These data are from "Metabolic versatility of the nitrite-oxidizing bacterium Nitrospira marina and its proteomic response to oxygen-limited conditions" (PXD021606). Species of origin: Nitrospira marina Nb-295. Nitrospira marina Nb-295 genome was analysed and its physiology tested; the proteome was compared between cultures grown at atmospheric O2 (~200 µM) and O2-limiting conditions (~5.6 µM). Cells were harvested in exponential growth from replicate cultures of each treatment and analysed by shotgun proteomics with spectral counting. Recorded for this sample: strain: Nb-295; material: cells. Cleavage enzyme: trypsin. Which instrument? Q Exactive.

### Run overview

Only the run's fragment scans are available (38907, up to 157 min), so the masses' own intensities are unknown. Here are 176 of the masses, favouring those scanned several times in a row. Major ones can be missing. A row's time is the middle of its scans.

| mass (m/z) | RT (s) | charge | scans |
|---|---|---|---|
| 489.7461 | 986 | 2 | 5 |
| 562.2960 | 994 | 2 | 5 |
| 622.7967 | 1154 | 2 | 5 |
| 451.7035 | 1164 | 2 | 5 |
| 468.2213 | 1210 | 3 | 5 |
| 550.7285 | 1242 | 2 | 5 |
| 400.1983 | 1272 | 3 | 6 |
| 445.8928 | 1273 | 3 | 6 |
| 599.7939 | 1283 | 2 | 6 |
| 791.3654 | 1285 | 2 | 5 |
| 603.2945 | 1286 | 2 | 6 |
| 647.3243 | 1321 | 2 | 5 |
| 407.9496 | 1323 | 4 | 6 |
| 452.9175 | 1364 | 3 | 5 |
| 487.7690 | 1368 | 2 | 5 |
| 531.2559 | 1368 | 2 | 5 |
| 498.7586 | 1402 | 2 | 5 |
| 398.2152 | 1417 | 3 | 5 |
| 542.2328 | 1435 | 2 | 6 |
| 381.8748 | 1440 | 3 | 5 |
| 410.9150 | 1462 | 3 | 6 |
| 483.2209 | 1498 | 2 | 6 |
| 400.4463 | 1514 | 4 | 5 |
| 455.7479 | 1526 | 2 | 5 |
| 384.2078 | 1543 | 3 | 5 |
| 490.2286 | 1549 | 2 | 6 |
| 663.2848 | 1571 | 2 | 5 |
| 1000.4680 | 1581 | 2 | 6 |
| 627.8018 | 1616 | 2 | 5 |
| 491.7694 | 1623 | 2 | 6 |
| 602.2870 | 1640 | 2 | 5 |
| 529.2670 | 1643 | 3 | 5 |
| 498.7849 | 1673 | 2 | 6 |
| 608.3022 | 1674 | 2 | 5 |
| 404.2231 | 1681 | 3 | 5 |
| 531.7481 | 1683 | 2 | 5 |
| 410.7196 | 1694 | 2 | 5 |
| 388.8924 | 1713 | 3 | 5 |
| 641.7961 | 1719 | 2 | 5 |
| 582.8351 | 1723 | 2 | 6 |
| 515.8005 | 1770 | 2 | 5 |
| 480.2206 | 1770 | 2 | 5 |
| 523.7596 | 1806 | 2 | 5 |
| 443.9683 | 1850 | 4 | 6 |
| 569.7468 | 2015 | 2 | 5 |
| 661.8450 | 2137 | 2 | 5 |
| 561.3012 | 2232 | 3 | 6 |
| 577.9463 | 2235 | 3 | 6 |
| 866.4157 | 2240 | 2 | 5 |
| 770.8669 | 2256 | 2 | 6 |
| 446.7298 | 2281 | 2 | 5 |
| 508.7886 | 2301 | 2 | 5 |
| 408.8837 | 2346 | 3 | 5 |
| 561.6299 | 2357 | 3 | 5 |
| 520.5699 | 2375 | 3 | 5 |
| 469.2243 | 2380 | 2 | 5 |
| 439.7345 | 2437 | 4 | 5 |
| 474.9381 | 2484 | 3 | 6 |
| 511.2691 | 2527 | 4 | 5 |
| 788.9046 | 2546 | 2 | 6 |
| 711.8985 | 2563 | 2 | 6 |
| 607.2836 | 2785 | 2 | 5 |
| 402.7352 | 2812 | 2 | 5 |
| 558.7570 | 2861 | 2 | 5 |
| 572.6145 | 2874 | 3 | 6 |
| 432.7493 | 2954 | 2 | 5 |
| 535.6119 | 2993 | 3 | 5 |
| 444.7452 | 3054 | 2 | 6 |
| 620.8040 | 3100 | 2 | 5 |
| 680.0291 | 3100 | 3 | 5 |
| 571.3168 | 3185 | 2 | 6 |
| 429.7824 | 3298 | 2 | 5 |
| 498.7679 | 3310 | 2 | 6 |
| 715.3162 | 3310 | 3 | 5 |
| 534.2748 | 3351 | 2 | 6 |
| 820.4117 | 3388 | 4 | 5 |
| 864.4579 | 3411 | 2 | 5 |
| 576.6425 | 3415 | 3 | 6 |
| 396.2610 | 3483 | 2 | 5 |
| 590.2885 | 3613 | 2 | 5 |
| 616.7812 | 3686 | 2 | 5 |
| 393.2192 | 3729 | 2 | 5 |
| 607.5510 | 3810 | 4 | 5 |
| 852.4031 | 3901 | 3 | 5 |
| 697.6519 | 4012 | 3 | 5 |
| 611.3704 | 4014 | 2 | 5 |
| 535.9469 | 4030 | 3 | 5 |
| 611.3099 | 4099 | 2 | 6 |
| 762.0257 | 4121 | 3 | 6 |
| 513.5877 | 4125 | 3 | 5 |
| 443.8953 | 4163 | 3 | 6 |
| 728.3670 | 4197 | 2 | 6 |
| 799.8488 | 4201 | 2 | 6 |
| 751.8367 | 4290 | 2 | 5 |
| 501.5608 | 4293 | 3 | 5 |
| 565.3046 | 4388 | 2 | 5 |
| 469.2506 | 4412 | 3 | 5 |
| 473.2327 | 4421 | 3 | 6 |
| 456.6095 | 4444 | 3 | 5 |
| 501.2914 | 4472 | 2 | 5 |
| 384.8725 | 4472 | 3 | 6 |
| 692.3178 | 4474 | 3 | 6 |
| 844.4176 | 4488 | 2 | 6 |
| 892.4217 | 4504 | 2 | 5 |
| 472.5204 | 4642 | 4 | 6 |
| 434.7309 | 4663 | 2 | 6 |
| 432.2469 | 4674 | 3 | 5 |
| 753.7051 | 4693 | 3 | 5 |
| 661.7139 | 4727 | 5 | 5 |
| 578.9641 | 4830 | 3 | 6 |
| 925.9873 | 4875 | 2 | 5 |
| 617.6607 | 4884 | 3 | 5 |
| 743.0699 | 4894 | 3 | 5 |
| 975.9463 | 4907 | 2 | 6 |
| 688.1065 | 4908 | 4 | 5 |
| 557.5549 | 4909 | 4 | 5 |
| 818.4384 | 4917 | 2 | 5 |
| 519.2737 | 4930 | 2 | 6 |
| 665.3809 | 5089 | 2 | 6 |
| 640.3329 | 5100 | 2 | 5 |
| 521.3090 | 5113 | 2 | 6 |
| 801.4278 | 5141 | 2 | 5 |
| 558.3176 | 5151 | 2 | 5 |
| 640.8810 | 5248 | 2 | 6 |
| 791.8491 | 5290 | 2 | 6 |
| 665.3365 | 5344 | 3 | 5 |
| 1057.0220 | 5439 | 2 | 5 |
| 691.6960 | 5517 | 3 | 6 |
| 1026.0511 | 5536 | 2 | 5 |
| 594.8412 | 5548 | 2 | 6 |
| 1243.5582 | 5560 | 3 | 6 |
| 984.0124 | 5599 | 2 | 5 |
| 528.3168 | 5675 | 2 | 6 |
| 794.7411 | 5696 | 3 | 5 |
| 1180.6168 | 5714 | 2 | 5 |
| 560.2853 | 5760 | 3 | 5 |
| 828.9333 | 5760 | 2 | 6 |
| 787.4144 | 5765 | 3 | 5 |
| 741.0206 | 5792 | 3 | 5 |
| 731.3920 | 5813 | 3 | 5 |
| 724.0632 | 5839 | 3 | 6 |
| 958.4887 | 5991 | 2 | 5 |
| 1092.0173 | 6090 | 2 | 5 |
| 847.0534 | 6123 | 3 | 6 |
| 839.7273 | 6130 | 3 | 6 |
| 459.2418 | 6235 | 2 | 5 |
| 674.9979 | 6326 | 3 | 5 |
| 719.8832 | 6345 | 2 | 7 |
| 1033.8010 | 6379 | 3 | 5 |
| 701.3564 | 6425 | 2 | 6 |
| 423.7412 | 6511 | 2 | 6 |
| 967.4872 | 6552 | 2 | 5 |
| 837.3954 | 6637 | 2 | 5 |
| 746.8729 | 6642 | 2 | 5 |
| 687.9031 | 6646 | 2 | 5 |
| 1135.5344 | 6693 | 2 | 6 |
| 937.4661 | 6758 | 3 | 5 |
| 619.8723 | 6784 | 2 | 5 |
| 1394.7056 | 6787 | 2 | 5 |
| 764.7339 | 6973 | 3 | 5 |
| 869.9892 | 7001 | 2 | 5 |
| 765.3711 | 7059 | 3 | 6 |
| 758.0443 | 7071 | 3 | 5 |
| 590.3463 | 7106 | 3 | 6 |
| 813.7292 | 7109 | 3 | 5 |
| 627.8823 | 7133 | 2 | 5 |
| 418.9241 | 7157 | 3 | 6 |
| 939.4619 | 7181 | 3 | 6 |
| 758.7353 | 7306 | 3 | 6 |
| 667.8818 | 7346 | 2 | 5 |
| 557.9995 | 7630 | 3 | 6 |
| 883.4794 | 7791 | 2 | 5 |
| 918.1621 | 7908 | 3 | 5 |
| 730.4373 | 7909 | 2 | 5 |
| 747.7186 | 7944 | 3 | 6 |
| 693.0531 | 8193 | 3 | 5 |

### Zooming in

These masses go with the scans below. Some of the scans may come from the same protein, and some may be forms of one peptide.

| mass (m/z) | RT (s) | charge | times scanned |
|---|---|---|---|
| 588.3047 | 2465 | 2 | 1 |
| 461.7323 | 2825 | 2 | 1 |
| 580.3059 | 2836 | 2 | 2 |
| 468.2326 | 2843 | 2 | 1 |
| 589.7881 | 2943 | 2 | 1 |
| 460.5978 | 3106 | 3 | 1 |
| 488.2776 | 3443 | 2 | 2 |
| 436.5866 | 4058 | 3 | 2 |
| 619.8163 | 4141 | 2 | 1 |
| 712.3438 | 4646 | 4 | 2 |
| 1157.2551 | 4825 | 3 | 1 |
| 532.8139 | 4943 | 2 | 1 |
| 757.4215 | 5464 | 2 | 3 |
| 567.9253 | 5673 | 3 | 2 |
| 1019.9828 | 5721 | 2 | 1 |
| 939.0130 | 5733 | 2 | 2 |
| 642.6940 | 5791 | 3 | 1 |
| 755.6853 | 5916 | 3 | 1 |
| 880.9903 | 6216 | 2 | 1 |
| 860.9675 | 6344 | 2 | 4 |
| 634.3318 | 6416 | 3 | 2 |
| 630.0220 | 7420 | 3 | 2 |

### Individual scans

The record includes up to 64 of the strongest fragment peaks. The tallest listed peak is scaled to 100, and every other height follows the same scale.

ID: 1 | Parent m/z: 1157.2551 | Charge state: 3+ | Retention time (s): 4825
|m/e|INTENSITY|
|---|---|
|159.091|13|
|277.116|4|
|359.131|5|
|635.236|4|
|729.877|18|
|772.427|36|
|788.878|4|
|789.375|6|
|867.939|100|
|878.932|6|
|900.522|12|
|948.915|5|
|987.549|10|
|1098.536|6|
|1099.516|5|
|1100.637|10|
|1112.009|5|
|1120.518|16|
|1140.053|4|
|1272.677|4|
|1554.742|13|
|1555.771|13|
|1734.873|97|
Explained peaks: y16(2+) = 772.427; b13 = 1555.771
Putative IDs:
  GLAFFERAYHSYLAQGDRVGAGAALTQAVAC[Carbamidomethyl]AK [35%]

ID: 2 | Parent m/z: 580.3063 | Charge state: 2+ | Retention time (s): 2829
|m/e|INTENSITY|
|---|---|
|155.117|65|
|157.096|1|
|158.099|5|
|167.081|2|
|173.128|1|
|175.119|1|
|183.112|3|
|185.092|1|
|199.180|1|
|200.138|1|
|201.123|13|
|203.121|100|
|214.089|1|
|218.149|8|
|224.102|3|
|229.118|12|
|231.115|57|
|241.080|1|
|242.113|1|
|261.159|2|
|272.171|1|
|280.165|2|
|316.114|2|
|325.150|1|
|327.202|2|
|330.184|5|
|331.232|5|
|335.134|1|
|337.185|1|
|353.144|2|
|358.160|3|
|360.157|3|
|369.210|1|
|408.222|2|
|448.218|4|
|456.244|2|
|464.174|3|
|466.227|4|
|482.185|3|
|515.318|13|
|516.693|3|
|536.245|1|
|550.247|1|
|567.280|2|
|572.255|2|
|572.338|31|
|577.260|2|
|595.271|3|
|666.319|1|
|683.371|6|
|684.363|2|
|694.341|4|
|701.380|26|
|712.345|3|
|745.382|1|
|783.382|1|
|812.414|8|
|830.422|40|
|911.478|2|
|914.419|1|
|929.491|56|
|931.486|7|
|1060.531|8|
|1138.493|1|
Explained peaks: int(PS-28) = 157.096; int(PS-18) = 167.081; int(PS) = 185.092; y2-18 = 200.138; y2-17 = 201.123; a2 = 203.121; y2 = 218.149; int(GPS-18) = 224.102; int(VE) = 229.118; b2 = 231.115; int(GPS) = 242.113; int(EEG) = 316.114; b3 = 330.184; y3 = 331.232; int(VEE) = 358.160; int(MVE) = 360.157; int(PSIA) = 369.210; y9-18(2+) = 456.244; y5 = 515.318; y6 = 572.338; y7-18 = 683.371; y7 = 701.380; y8-18 = 812.414; y8 = 830.422; y9-18 = 911.478; y9 = 929.491; y10 = 1060.531
Putative IDs:
  VMVEEGPSIAK [99%]

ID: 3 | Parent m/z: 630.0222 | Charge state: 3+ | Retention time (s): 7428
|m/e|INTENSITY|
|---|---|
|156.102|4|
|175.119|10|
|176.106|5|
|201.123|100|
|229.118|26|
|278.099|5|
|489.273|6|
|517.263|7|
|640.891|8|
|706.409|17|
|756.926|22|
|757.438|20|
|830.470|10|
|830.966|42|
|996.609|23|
Explained peaks: y1 = 175.119; a2 = 201.123; b2 = 229.118; y4 = 489.273; y12(2+) = 640.891; y13(2+) = 706.409; y14(2+) = 756.926; y15(2+) = 830.470; y9 = 996.609
Putative IDs:
  DIFTMGARPIALLNSLR [90%]

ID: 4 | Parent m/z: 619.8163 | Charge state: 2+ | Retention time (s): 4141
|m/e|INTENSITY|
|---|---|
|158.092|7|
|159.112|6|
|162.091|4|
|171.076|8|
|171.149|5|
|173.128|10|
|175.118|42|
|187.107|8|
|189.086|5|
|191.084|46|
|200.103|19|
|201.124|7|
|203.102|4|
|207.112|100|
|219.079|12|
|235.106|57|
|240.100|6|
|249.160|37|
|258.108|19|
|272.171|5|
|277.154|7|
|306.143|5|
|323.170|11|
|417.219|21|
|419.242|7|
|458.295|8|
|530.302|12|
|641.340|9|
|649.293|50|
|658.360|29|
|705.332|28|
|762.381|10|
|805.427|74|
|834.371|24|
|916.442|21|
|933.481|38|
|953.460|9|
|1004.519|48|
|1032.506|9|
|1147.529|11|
Explained peaks: y1-17 = 158.092; y1 = 175.118; int(AQ) = 200.103; a2 = 207.112; b2 = 235.106; b3 = 306.143; y3 = 417.219; y4 = 530.302; y5-17 = 641.340; y5 = 658.360; y6 = 805.427; y7 = 933.481; y8 = 1004.519
Putative IDs:
  SFAQFQLNQR [99%]

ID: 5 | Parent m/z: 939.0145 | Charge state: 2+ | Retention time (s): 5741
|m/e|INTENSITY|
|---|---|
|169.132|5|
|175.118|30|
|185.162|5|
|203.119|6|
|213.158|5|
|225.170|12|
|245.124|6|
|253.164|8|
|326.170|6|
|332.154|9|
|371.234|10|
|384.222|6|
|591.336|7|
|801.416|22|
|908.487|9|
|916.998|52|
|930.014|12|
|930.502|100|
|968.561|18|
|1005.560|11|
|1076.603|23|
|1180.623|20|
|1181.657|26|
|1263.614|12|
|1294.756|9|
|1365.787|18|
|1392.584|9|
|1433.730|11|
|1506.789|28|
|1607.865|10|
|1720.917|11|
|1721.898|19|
Explained peaks: y1 = 175.118; int(VL-28) = 185.162; int(VL) = 213.158; y2-17 = 245.124; b2-17 = 253.164; y3-17 = 332.154; b3 = 371.234; b11(2+) = 591.336; b7 = 801.416; parent-18(2+) = 930.014; parent-17(2+) = 930.502; y9 = 1005.560; y10 = 1076.603; b11 = 1181.657; b12 = 1294.756; b13 = 1365.787; y14 = 1506.789; y15 = 1607.865; y16 = 1720.917
Putative IDs:
  RLTPGFEAPVLLAYSSR [99%]

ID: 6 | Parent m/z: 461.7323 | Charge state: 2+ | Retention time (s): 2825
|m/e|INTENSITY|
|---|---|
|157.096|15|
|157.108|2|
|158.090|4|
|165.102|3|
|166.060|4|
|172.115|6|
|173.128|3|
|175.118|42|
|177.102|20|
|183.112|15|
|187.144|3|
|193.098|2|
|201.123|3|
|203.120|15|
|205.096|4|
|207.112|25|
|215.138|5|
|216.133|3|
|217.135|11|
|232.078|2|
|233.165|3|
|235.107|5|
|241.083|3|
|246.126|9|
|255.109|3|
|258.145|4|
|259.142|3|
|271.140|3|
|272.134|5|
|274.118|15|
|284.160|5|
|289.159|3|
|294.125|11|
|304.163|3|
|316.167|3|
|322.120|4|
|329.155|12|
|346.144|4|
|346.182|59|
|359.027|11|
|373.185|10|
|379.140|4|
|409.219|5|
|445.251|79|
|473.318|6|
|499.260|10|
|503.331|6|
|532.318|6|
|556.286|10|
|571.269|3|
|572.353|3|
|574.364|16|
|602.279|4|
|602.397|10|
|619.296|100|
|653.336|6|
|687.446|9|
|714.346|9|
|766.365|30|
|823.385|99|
Explained peaks: b2 = 157.096; y1-18 = 157.108; y1-17 = 158.090; y1 = 175.118; int(GF-28) = 177.102; int(GF) = 205.096; int(VGN) = 271.140; y2-17 = 272.134; y2 = 289.159; int(FC[Propionamide]-28) = 294.125; b3 = 304.163; int(FC[Propionamide]) = 322.120; y3-17 = 329.155; y3 = 346.182; int(GFC[Propionamide]) = 379.140; y4 = 445.251; y5 = 619.296; y6 = 766.365; y7 = 823.385
Putative IDs:
  VGFC[Propionamide]VGNR [90%]

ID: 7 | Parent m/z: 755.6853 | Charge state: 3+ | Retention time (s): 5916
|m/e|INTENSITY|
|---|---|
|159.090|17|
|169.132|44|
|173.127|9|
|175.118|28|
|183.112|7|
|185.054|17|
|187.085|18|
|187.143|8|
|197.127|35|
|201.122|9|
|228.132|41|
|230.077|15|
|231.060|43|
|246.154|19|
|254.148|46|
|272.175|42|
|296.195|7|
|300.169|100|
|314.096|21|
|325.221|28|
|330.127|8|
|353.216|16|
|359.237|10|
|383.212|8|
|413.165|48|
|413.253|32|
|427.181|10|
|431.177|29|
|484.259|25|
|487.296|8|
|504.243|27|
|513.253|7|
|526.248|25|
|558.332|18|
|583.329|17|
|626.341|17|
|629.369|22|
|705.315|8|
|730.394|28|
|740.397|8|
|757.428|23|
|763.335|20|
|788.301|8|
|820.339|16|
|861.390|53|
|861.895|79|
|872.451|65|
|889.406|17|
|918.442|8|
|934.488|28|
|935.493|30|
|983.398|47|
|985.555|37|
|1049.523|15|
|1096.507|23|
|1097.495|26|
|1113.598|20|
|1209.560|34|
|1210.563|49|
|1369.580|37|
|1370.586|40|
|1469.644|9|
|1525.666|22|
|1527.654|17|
Explained peaks: y1 = 175.118; b2 = 231.060; y2 = 246.154; int(PVG) = 254.148; b3 = 330.127; int(PVGV) = 353.216; y3 = 383.212; b4-18 = 413.165; b4 = 431.177; y4 = 484.259; b5-18 = 526.248; y5 = 583.329; y6 = 730.394; y13(2+) = 763.335; y15(2+) = 861.390; y15(2+)+i = 861.895; y8 = 934.488; y8+i = 935.493; y9 = 1049.523; y10 = 1209.560; y10+i = 1210.563; y11 = 1369.580; b13-18 = 1370.586; y13 = 1525.666
Putative IDs:
  N[Deamidated]DVTLPVGVC[Carbamidomethyl]C[Carbamidomethyl]DGFFVTHAR [95%]

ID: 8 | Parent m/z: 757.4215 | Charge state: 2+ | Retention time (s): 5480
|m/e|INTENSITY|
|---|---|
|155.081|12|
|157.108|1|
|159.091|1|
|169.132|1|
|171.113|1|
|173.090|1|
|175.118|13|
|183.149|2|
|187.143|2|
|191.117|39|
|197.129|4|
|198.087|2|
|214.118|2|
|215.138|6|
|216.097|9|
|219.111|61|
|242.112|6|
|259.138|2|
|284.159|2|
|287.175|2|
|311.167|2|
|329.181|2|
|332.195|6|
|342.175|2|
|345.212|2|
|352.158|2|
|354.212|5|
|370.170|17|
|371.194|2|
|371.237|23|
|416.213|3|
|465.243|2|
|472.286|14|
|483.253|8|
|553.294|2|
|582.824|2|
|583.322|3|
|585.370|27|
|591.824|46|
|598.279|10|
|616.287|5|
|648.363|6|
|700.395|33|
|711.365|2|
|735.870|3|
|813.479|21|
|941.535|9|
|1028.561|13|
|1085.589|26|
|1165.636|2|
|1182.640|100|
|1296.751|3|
Explained peaks: no assignments
Putative IDs: no peptide assigned

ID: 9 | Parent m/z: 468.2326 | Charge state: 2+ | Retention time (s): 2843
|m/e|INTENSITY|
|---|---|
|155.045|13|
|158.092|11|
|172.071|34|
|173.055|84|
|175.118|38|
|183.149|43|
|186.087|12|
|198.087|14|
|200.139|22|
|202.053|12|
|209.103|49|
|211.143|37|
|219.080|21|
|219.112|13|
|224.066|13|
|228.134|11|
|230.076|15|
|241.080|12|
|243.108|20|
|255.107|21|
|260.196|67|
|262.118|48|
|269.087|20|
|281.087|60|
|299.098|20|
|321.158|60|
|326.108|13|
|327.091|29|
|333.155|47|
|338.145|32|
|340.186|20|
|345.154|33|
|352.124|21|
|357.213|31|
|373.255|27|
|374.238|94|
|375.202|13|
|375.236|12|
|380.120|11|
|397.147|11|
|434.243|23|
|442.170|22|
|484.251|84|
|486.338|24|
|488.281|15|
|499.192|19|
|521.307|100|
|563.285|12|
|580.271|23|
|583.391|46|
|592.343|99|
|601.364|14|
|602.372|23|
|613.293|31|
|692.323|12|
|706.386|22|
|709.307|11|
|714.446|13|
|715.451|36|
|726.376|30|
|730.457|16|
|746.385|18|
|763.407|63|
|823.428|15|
Explained peaks: b2-18 = 155.045; b2 = 173.055; b3 = 230.076; int(GNA) = 243.108; y2 = 260.196; b4-18 = 326.108; b4-17 = 327.091; int(NAF) = 333.155; y3-17 = 357.213; y3 = 374.238; int(FNL) = 375.202; b5-18 = 397.147; y4 = 521.307; y5 = 592.343; y6 = 706.386; y7-17 = 746.385; y7 = 763.407
Putative IDs:
  GDGNAFNLK [99%]

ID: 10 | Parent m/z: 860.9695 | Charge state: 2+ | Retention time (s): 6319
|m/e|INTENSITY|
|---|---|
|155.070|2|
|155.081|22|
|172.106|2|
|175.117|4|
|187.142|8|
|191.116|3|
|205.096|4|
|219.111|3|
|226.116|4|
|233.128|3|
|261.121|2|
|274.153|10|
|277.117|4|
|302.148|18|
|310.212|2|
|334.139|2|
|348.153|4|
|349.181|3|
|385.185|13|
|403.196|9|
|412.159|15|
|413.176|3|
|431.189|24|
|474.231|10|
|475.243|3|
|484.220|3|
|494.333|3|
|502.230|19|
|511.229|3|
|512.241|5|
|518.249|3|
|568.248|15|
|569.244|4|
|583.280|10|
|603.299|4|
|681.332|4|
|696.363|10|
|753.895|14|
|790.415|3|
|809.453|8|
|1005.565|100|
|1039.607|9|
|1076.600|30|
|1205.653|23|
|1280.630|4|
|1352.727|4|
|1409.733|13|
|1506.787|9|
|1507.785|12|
Compared with scan 5, this peptide measures about 156.09 Da lighter. Shared peaks include that scan's y1, y9, y10 and y14.
Explained peaks: int(PG) = 155.081; y1 = 175.117; a2 = 187.142; int(GF) = 205.096; int(FE) = 277.117; int(PGF) = 302.148; int(PVL) = 310.212; int(GFE) = 334.139; int(FEA) = 348.153; y3 = 349.181; int(TPGF) = 403.196; int(PGFE) = 431.189; int(PVLLA) = 494.333; y4 = 512.241; y5 = 583.280; y6 = 696.363; y14(2+) = 753.895; y7 = 809.453; y9 = 1005.565; y10 = 1076.600; y11 = 1205.653; y13 = 1409.733; y14 = 1506.787; y14+i = 1507.785
Putative IDs:
  LTPGFEAPVLLAYSSR [99%]

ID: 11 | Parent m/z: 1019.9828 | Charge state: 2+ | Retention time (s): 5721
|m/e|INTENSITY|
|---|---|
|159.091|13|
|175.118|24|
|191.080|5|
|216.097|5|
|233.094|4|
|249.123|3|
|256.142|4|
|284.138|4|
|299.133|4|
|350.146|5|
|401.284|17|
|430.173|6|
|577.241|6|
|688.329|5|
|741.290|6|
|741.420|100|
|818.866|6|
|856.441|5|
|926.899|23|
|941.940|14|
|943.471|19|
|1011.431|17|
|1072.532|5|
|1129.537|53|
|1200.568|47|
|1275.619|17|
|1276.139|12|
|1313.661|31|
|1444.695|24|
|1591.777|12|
Explained peaks: y1 = 175.118; int(TN) = 216.097; b2 = 233.094; int(TF) = 249.123; y3 = 401.284; b4-18 = 430.173; b5-18 = 577.241; y6 = 741.420; y7 = 856.441; y8 = 943.471; y9 = 1072.532; y10 = 1129.537; y11 = 1200.568; y12 = 1313.661; y13 = 1444.695; y14 = 1591.777
Putative IDs:
  MTNTFMLAGESDPQDIIR [99%]

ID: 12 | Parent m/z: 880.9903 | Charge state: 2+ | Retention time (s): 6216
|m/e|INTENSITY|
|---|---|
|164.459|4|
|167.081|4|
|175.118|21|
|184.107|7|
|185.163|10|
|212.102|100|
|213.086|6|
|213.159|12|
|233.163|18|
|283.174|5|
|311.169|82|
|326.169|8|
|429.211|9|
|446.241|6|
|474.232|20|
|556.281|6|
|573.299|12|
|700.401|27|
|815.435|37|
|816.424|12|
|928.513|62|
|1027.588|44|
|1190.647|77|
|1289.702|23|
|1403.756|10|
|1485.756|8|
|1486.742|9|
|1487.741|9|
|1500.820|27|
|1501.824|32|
Explained peaks: y1 = 175.118; int(PN-28) = 184.107; int(VI-28) = 185.163; int(PN) = 212.102; int(VI) = 213.159; a2 = 233.163; int(PNV) = 311.169; int(PNVY) = 474.232; int(PNVYV) = 573.299; y6 = 700.401; y7 = 815.435; b7-17 = 816.424; y8 = 928.513; y9 = 1027.588; y10 = 1190.647; y11 = 1289.702; y12 = 1403.756; y13 = 1500.820; y13+i = 1501.824
Putative IDs:
  FIPNVYVIDQQGVIR [99%]

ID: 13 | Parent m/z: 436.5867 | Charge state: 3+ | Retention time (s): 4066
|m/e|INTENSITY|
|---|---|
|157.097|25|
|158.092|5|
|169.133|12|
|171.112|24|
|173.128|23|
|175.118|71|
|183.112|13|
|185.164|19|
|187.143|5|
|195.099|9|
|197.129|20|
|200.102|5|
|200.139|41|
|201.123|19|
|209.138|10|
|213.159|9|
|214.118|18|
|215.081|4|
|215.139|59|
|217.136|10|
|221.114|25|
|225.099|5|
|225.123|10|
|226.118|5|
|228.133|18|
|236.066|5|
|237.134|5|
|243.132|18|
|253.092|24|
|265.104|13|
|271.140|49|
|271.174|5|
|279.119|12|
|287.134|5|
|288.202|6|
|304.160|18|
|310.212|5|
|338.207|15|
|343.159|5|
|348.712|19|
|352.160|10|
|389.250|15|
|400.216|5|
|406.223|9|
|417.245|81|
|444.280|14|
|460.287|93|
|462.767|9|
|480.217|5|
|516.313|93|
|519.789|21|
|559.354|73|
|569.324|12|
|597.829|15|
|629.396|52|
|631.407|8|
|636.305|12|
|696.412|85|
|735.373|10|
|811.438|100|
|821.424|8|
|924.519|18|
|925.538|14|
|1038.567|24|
Explained peaks: int(GV) = 157.097; y1-17 = 158.092; b2 = 171.112; y1 = 175.118; int(TL-28) = 187.143; int(TL-18) = 197.129; int(NI-28) = 200.139; int(HV-28) = 209.138; int(VN) = 214.118; int(TL) = 215.139; int(DH-28) = 225.099; int(NI) = 228.133; int(HV) = 237.134; int(DH) = 253.092; int(GVN) = 271.140; y2-17 = 271.174; y2 = 288.202; int(NID) = 343.159; y6(2+) = 348.712; int(DHV) = 352.160; y3 = 389.250; y7(2+) = 406.223; y4 = 460.287; y8(2+) = 462.767; int(NIDH) = 480.217; y9(2+) = 519.789; y5 = 559.354; y10(2+) = 569.324; y11(2+) = 597.829; y6 = 696.412; y7 = 811.438; y8 = 924.519; y9 = 1038.567
Putative IDs:
  LGVNIDHVATLR [99%]

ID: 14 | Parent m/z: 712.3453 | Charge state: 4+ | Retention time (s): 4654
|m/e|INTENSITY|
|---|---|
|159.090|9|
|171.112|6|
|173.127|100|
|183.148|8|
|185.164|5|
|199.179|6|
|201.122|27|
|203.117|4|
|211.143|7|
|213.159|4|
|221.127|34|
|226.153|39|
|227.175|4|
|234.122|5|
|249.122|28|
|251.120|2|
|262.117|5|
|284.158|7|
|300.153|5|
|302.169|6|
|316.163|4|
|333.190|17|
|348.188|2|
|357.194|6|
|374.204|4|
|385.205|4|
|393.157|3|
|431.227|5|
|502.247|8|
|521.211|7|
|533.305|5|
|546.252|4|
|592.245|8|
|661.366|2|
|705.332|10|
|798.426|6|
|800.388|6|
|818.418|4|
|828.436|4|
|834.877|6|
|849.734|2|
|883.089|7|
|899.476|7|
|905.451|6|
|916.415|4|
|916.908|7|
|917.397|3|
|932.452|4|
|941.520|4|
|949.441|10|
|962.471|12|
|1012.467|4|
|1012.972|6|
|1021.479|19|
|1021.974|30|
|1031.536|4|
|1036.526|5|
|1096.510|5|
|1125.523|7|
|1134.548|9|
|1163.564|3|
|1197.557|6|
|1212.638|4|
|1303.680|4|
Explained peaks: no assignments
Putative IDs: unassigned

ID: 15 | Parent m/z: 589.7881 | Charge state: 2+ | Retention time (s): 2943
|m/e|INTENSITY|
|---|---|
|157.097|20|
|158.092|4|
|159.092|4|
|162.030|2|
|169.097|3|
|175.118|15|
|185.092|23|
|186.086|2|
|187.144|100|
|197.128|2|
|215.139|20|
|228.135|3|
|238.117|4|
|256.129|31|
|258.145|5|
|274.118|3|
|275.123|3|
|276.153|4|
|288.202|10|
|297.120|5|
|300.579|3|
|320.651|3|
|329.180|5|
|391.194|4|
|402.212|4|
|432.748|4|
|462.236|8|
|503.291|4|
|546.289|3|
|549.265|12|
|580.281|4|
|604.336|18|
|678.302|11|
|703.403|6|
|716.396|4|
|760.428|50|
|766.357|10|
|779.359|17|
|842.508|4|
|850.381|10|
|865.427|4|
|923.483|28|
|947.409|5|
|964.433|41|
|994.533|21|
Explained peaks: no assignments
Putative IDs: not identified

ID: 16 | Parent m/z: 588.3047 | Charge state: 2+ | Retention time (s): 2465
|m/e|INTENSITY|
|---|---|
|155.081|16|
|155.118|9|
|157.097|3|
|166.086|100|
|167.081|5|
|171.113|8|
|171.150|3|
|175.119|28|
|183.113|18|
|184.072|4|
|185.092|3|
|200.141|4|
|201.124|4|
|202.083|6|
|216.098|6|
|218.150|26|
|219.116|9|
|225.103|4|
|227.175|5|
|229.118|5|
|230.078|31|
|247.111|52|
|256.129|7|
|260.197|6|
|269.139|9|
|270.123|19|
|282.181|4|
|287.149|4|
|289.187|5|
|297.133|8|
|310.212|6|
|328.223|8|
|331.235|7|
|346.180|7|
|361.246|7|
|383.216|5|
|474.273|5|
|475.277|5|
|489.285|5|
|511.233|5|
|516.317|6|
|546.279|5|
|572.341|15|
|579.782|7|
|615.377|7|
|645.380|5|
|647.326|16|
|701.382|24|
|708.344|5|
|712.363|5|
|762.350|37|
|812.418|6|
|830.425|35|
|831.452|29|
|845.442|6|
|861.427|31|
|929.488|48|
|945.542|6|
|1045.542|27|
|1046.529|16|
Relative to scan 2, the neutral mass is about 16.00 Da heavier. Shared peaks include scan 2's y2, y3, y6, y7, y8 and y9. Shifted by that mass: scan 2's b2 to 247.111, b3 to 346.180.
Explained peaks: b2-64 = 183.113; y2-18 = 200.141; y2-17 = 201.124; y2 = 218.150; a2 = 219.116; b2 = 247.111; b3-64 = 282.181; y3 = 331.235; b3 = 346.180; y6 = 572.341; y7 = 701.382; y8-18 = 812.418; y8 = 830.425; y9 = 929.488
Putative IDs:
  VM[Oxidation]VEEGPSIAK [99%]

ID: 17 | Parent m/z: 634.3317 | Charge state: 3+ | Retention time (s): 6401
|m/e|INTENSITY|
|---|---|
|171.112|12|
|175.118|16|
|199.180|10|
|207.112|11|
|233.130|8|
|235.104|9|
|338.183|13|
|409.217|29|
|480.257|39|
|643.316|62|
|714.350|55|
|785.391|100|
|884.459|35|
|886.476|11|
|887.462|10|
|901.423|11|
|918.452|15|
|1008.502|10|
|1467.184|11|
Explained peaks: int(LG) = 171.112; y1 = 175.118; a2 = 199.180; y2 = 338.183; y3 = 409.217; y4 = 480.257; y5 = 643.316; y6 = 714.350; y7 = 785.391; y8 = 884.459; b10-17 = 901.423; b10 = 918.452
Putative IDs:
  ILGNMAFGGGVVAAYAAYR [99%]

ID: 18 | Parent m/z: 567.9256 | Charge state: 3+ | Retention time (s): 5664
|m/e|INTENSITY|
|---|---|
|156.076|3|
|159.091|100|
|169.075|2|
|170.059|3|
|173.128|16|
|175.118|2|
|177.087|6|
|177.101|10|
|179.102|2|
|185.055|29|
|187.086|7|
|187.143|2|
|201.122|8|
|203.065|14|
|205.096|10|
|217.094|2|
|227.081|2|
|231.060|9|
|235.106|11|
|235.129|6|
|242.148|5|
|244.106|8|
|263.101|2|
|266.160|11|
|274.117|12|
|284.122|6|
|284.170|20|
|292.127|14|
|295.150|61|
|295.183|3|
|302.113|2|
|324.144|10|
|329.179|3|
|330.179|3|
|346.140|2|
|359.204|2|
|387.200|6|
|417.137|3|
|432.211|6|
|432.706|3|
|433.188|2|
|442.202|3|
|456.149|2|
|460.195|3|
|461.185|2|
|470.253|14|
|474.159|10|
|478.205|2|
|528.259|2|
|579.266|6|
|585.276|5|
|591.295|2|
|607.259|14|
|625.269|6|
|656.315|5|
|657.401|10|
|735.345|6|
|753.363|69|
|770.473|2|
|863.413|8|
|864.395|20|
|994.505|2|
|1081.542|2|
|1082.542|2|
Explained peaks: imm. W = 159.091; int(SI-28) = 173.128; int(GF-28) = 177.101; int(SI) = 201.122; a2 = 203.065; int(GF) = 205.096; int(FS-18) = 217.094; b2 = 231.060; int(FS) = 235.106; int(IQ) = 242.148; int(WG) = 244.106; y2-18 = 266.160; int(DW-28) = 274.117; int(PAD) = 284.122; y2 = 284.170; int(GFS) = 292.127; int(DW) = 302.113; int(WH) = 324.144; int(SIQ) = 329.179; b3 = 417.137; y7-18(2+) = 432.211; y7-17(2+) = 432.706; b4-18 = 456.149; y3 = 470.253; b4 = 474.159; int(WGFS) = 478.205; y4 = 585.276; int(PADWH) = 607.259; y5 = 656.315; y6-18 = 735.345; y6 = 753.363; y7-18 = 863.413; y7-17 = 864.395; y8 = 994.505; y9 = 1081.542; y9+i = 1082.542
Putative IDs:
  DDWGFSIQPADWHK [99%]

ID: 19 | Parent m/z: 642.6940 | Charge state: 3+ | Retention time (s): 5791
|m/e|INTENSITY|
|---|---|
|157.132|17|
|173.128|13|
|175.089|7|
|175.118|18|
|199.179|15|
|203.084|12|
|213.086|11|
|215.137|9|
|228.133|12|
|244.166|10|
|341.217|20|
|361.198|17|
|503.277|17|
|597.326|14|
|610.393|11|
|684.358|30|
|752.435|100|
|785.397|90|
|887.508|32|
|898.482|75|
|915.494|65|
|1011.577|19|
Explained peaks: y1 = 175.118; int(LT) = 215.137; int(LN) = 228.133; y2 = 361.198; y4 = 597.326; y5 = 684.358; b7 = 752.435; y6 = 785.397; a8 = 887.508; y7 = 898.482; b8 = 915.494; y8 = 1011.577
Putative IDs:
  RPIASLNYLLTSHVWR [99%]

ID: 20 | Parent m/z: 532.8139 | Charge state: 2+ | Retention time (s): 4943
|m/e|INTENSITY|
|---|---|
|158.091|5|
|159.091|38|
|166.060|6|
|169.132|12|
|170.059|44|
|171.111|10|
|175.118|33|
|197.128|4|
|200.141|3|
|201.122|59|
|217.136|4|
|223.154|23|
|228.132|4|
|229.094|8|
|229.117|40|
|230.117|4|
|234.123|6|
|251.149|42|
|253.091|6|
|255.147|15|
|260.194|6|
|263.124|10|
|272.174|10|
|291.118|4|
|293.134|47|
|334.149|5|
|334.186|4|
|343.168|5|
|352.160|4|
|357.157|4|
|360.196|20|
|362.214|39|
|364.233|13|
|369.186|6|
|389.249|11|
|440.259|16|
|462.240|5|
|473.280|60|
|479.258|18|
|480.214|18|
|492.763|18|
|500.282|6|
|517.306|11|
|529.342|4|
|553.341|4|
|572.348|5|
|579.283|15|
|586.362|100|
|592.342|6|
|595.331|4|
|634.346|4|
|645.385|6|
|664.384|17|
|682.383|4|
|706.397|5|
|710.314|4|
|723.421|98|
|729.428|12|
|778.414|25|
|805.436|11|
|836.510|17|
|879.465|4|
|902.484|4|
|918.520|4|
Explained peaks: y1-17 = 158.091; y1 = 175.118; a2 = 201.122; int(IH-28) = 223.154; int(IN) = 228.132; b2 = 229.117; int(IH) = 251.149; y3-17 = 343.168; y3 = 360.196; y6(2+) = 362.214; int(LIH) = 364.233; y4 = 473.280; b4 = 479.258; y5 = 586.362; b5 = 592.342; y6-17 = 706.397; y6 = 723.421; y7 = 836.510
Putative IDs:
  DLIHLINAR [99%]

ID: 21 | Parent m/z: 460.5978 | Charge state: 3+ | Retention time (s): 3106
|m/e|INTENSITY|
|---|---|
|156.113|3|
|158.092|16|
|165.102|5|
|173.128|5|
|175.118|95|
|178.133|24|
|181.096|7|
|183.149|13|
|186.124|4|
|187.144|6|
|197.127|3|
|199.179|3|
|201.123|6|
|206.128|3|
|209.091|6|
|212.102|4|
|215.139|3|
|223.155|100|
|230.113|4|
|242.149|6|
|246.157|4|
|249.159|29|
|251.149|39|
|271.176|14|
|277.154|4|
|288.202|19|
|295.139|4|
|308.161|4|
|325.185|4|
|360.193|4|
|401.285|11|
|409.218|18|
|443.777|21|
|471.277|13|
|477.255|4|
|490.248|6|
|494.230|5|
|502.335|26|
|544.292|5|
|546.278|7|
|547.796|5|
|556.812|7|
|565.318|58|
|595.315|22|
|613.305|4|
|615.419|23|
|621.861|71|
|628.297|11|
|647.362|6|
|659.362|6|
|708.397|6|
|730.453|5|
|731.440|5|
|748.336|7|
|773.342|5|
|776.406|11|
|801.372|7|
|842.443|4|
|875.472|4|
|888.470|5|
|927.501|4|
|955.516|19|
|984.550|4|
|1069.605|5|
Explained peaks: y1-17 = 158.092; y1 = 175.118; int(LT-28) = 187.144; int(LT-18) = 197.127; int(LT) = 215.139; a2 = 223.155; int(IQ) = 242.149; b2 = 251.149; y2-17 = 271.176; y2 = 288.202; y3 = 401.285; y7(2+) = 443.777; b8(2+) = 490.248; b4 = 494.230; y4 = 502.335; y9-17(2+) = 556.812; y9(2+) = 565.318; y5 = 615.419; y10(2+) = 621.861; y6 = 730.453; b6-17 = 748.336; y8-17 = 984.550
Putative IDs:
  HIQDRDLTLLR [99%]

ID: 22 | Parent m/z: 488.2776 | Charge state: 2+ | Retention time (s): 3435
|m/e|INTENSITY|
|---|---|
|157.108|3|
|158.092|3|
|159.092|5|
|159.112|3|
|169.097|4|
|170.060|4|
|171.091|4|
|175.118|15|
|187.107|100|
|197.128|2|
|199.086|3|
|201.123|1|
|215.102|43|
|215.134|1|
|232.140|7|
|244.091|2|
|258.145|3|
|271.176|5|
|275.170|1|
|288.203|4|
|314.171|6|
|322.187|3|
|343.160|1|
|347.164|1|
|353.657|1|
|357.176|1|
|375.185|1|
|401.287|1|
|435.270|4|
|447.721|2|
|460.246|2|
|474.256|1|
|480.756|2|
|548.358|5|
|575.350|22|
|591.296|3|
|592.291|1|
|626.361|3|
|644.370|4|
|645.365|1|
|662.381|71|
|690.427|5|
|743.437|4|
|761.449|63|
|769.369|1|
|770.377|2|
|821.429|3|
Explained peaks: y1-18 = 157.108; y1-17 = 158.092; y1 = 175.118; a2 = 187.107; int(SI) = 201.123; b2 = 215.102; y2-17 = 271.176; y2 = 288.203; b3 = 314.171; int(SSSI) = 375.185; y3 = 401.287; y5 = 575.350; y6-18 = 644.370; y6 = 662.381; y7-18 = 743.437; y7 = 761.449
Putative IDs:
  DVVSSSIIR [99%]

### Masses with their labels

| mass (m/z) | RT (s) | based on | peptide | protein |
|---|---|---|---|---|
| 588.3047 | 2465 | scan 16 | VM[Oxidation]VEEGPSIAK | L-aspartate oxidase (A0ABM8QGR8) |
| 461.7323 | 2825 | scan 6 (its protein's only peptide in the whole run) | VGFC[Propionamide]VGNR | alaC (rests on one peptide) |
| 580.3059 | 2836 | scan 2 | VMVEEGPSIAK | L-aspartate oxidase (A0ABM8QGR8) |
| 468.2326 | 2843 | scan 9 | GDGNAFNLK | Putative Nitrite oxidoreductase, cytochrome c containing membrane subunit (A0A0K2GHE3) |
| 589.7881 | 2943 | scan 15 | no label | - |
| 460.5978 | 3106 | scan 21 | HIQDRDLTLLR | pdxJ |
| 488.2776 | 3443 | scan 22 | DVVSSSIIR | L-aspartate oxidase (A0ABM8QGR8) |
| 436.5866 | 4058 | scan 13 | LGVNIDHVATLR | pdxJ |
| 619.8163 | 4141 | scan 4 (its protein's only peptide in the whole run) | SFAQFQLNQR | Putative Helicase (C-terminal) (A0A0K2GCZ6) (rests on one peptide) |
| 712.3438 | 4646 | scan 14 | no label | - |
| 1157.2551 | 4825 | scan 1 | GLAFFERAYHSYLAQGDRVGAGAALTQAVAC[Carbamidomethyl]AK (only a guess) | - |
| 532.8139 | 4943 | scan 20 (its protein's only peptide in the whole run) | DLIHLINAR | Uncharacterized protein (A0A0K2GAE9) (rests on one peptide) |
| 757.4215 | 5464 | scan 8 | no label | - |
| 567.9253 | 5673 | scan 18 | DDWGFSIQPADWHK | Putative Nitrite oxidoreductase, cytochrome c containing membrane subunit (A0A0K2GHE3) |
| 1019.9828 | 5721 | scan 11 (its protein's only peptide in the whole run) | MTNTFMLAGESDPQDIIR | tldD (rests on one peptide) |
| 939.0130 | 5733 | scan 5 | RLTPGFEAPVLLAYSSR | glnA |
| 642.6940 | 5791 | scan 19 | RPIASLNYLLTSHVWR | Probable phosphoketolase (A0ABN7LLK0) |
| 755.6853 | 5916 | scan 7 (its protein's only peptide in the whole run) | N[Deamidated]DVTLPVGVC[Carbamidomethyl]C[Carbamidomethyl]DGFFVTHAR | forA (rests on one peptide) |
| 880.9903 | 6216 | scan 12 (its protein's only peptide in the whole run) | FIPNVYVIDQQGVIR | Thiol:disulfide interchange protein DsbE (A0ABM8R6X5) (rests on one peptide) |
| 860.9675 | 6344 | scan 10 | LTPGFEAPVLLAYSSR | glnA |
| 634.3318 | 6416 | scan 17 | ILGNMAFGGGVVAAYAAYR | Ubiquinol oxidase (Electrogenic, proton-motive force generating) (A0ABN7LFD5) |
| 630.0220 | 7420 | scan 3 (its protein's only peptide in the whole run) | DIFTMGARPIALLNSLR | purL (rests on one peptide) |

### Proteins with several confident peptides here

- Scans 2, 16 and 22: 2 peptides of L-aspartate oxidase (NSPZN2_10474, A0ABM8QGR8, Nitrospira defluvii). These scans cover residues 162-172 and 355-363 of its 533 residues.
- Scans 5 and 10: 2 peptides of Glutamine synthetase (glnA, A0A0K2G9R8, Nitrospira moscoviensis). These scans cover residues 320-336 of its 469 residues.
- Scans 9 and 18: 2 peptides of Putative Nitrite oxidoreductase, cytochrome c containing membrane subunit (NITMOv2_3640, A0A0K2GHE3, Nitrospira moscoviensis). These scans cover residues 210-232 of its 591 residues.
- Scans 13 and 21: 2 peptides of Pyridoxine 5'-phosphate synthase (pdxJ, A0ABM8QUY0, Nitrospira defluvii). These scans cover residues 4-15 and 50-60 of its 237 residues.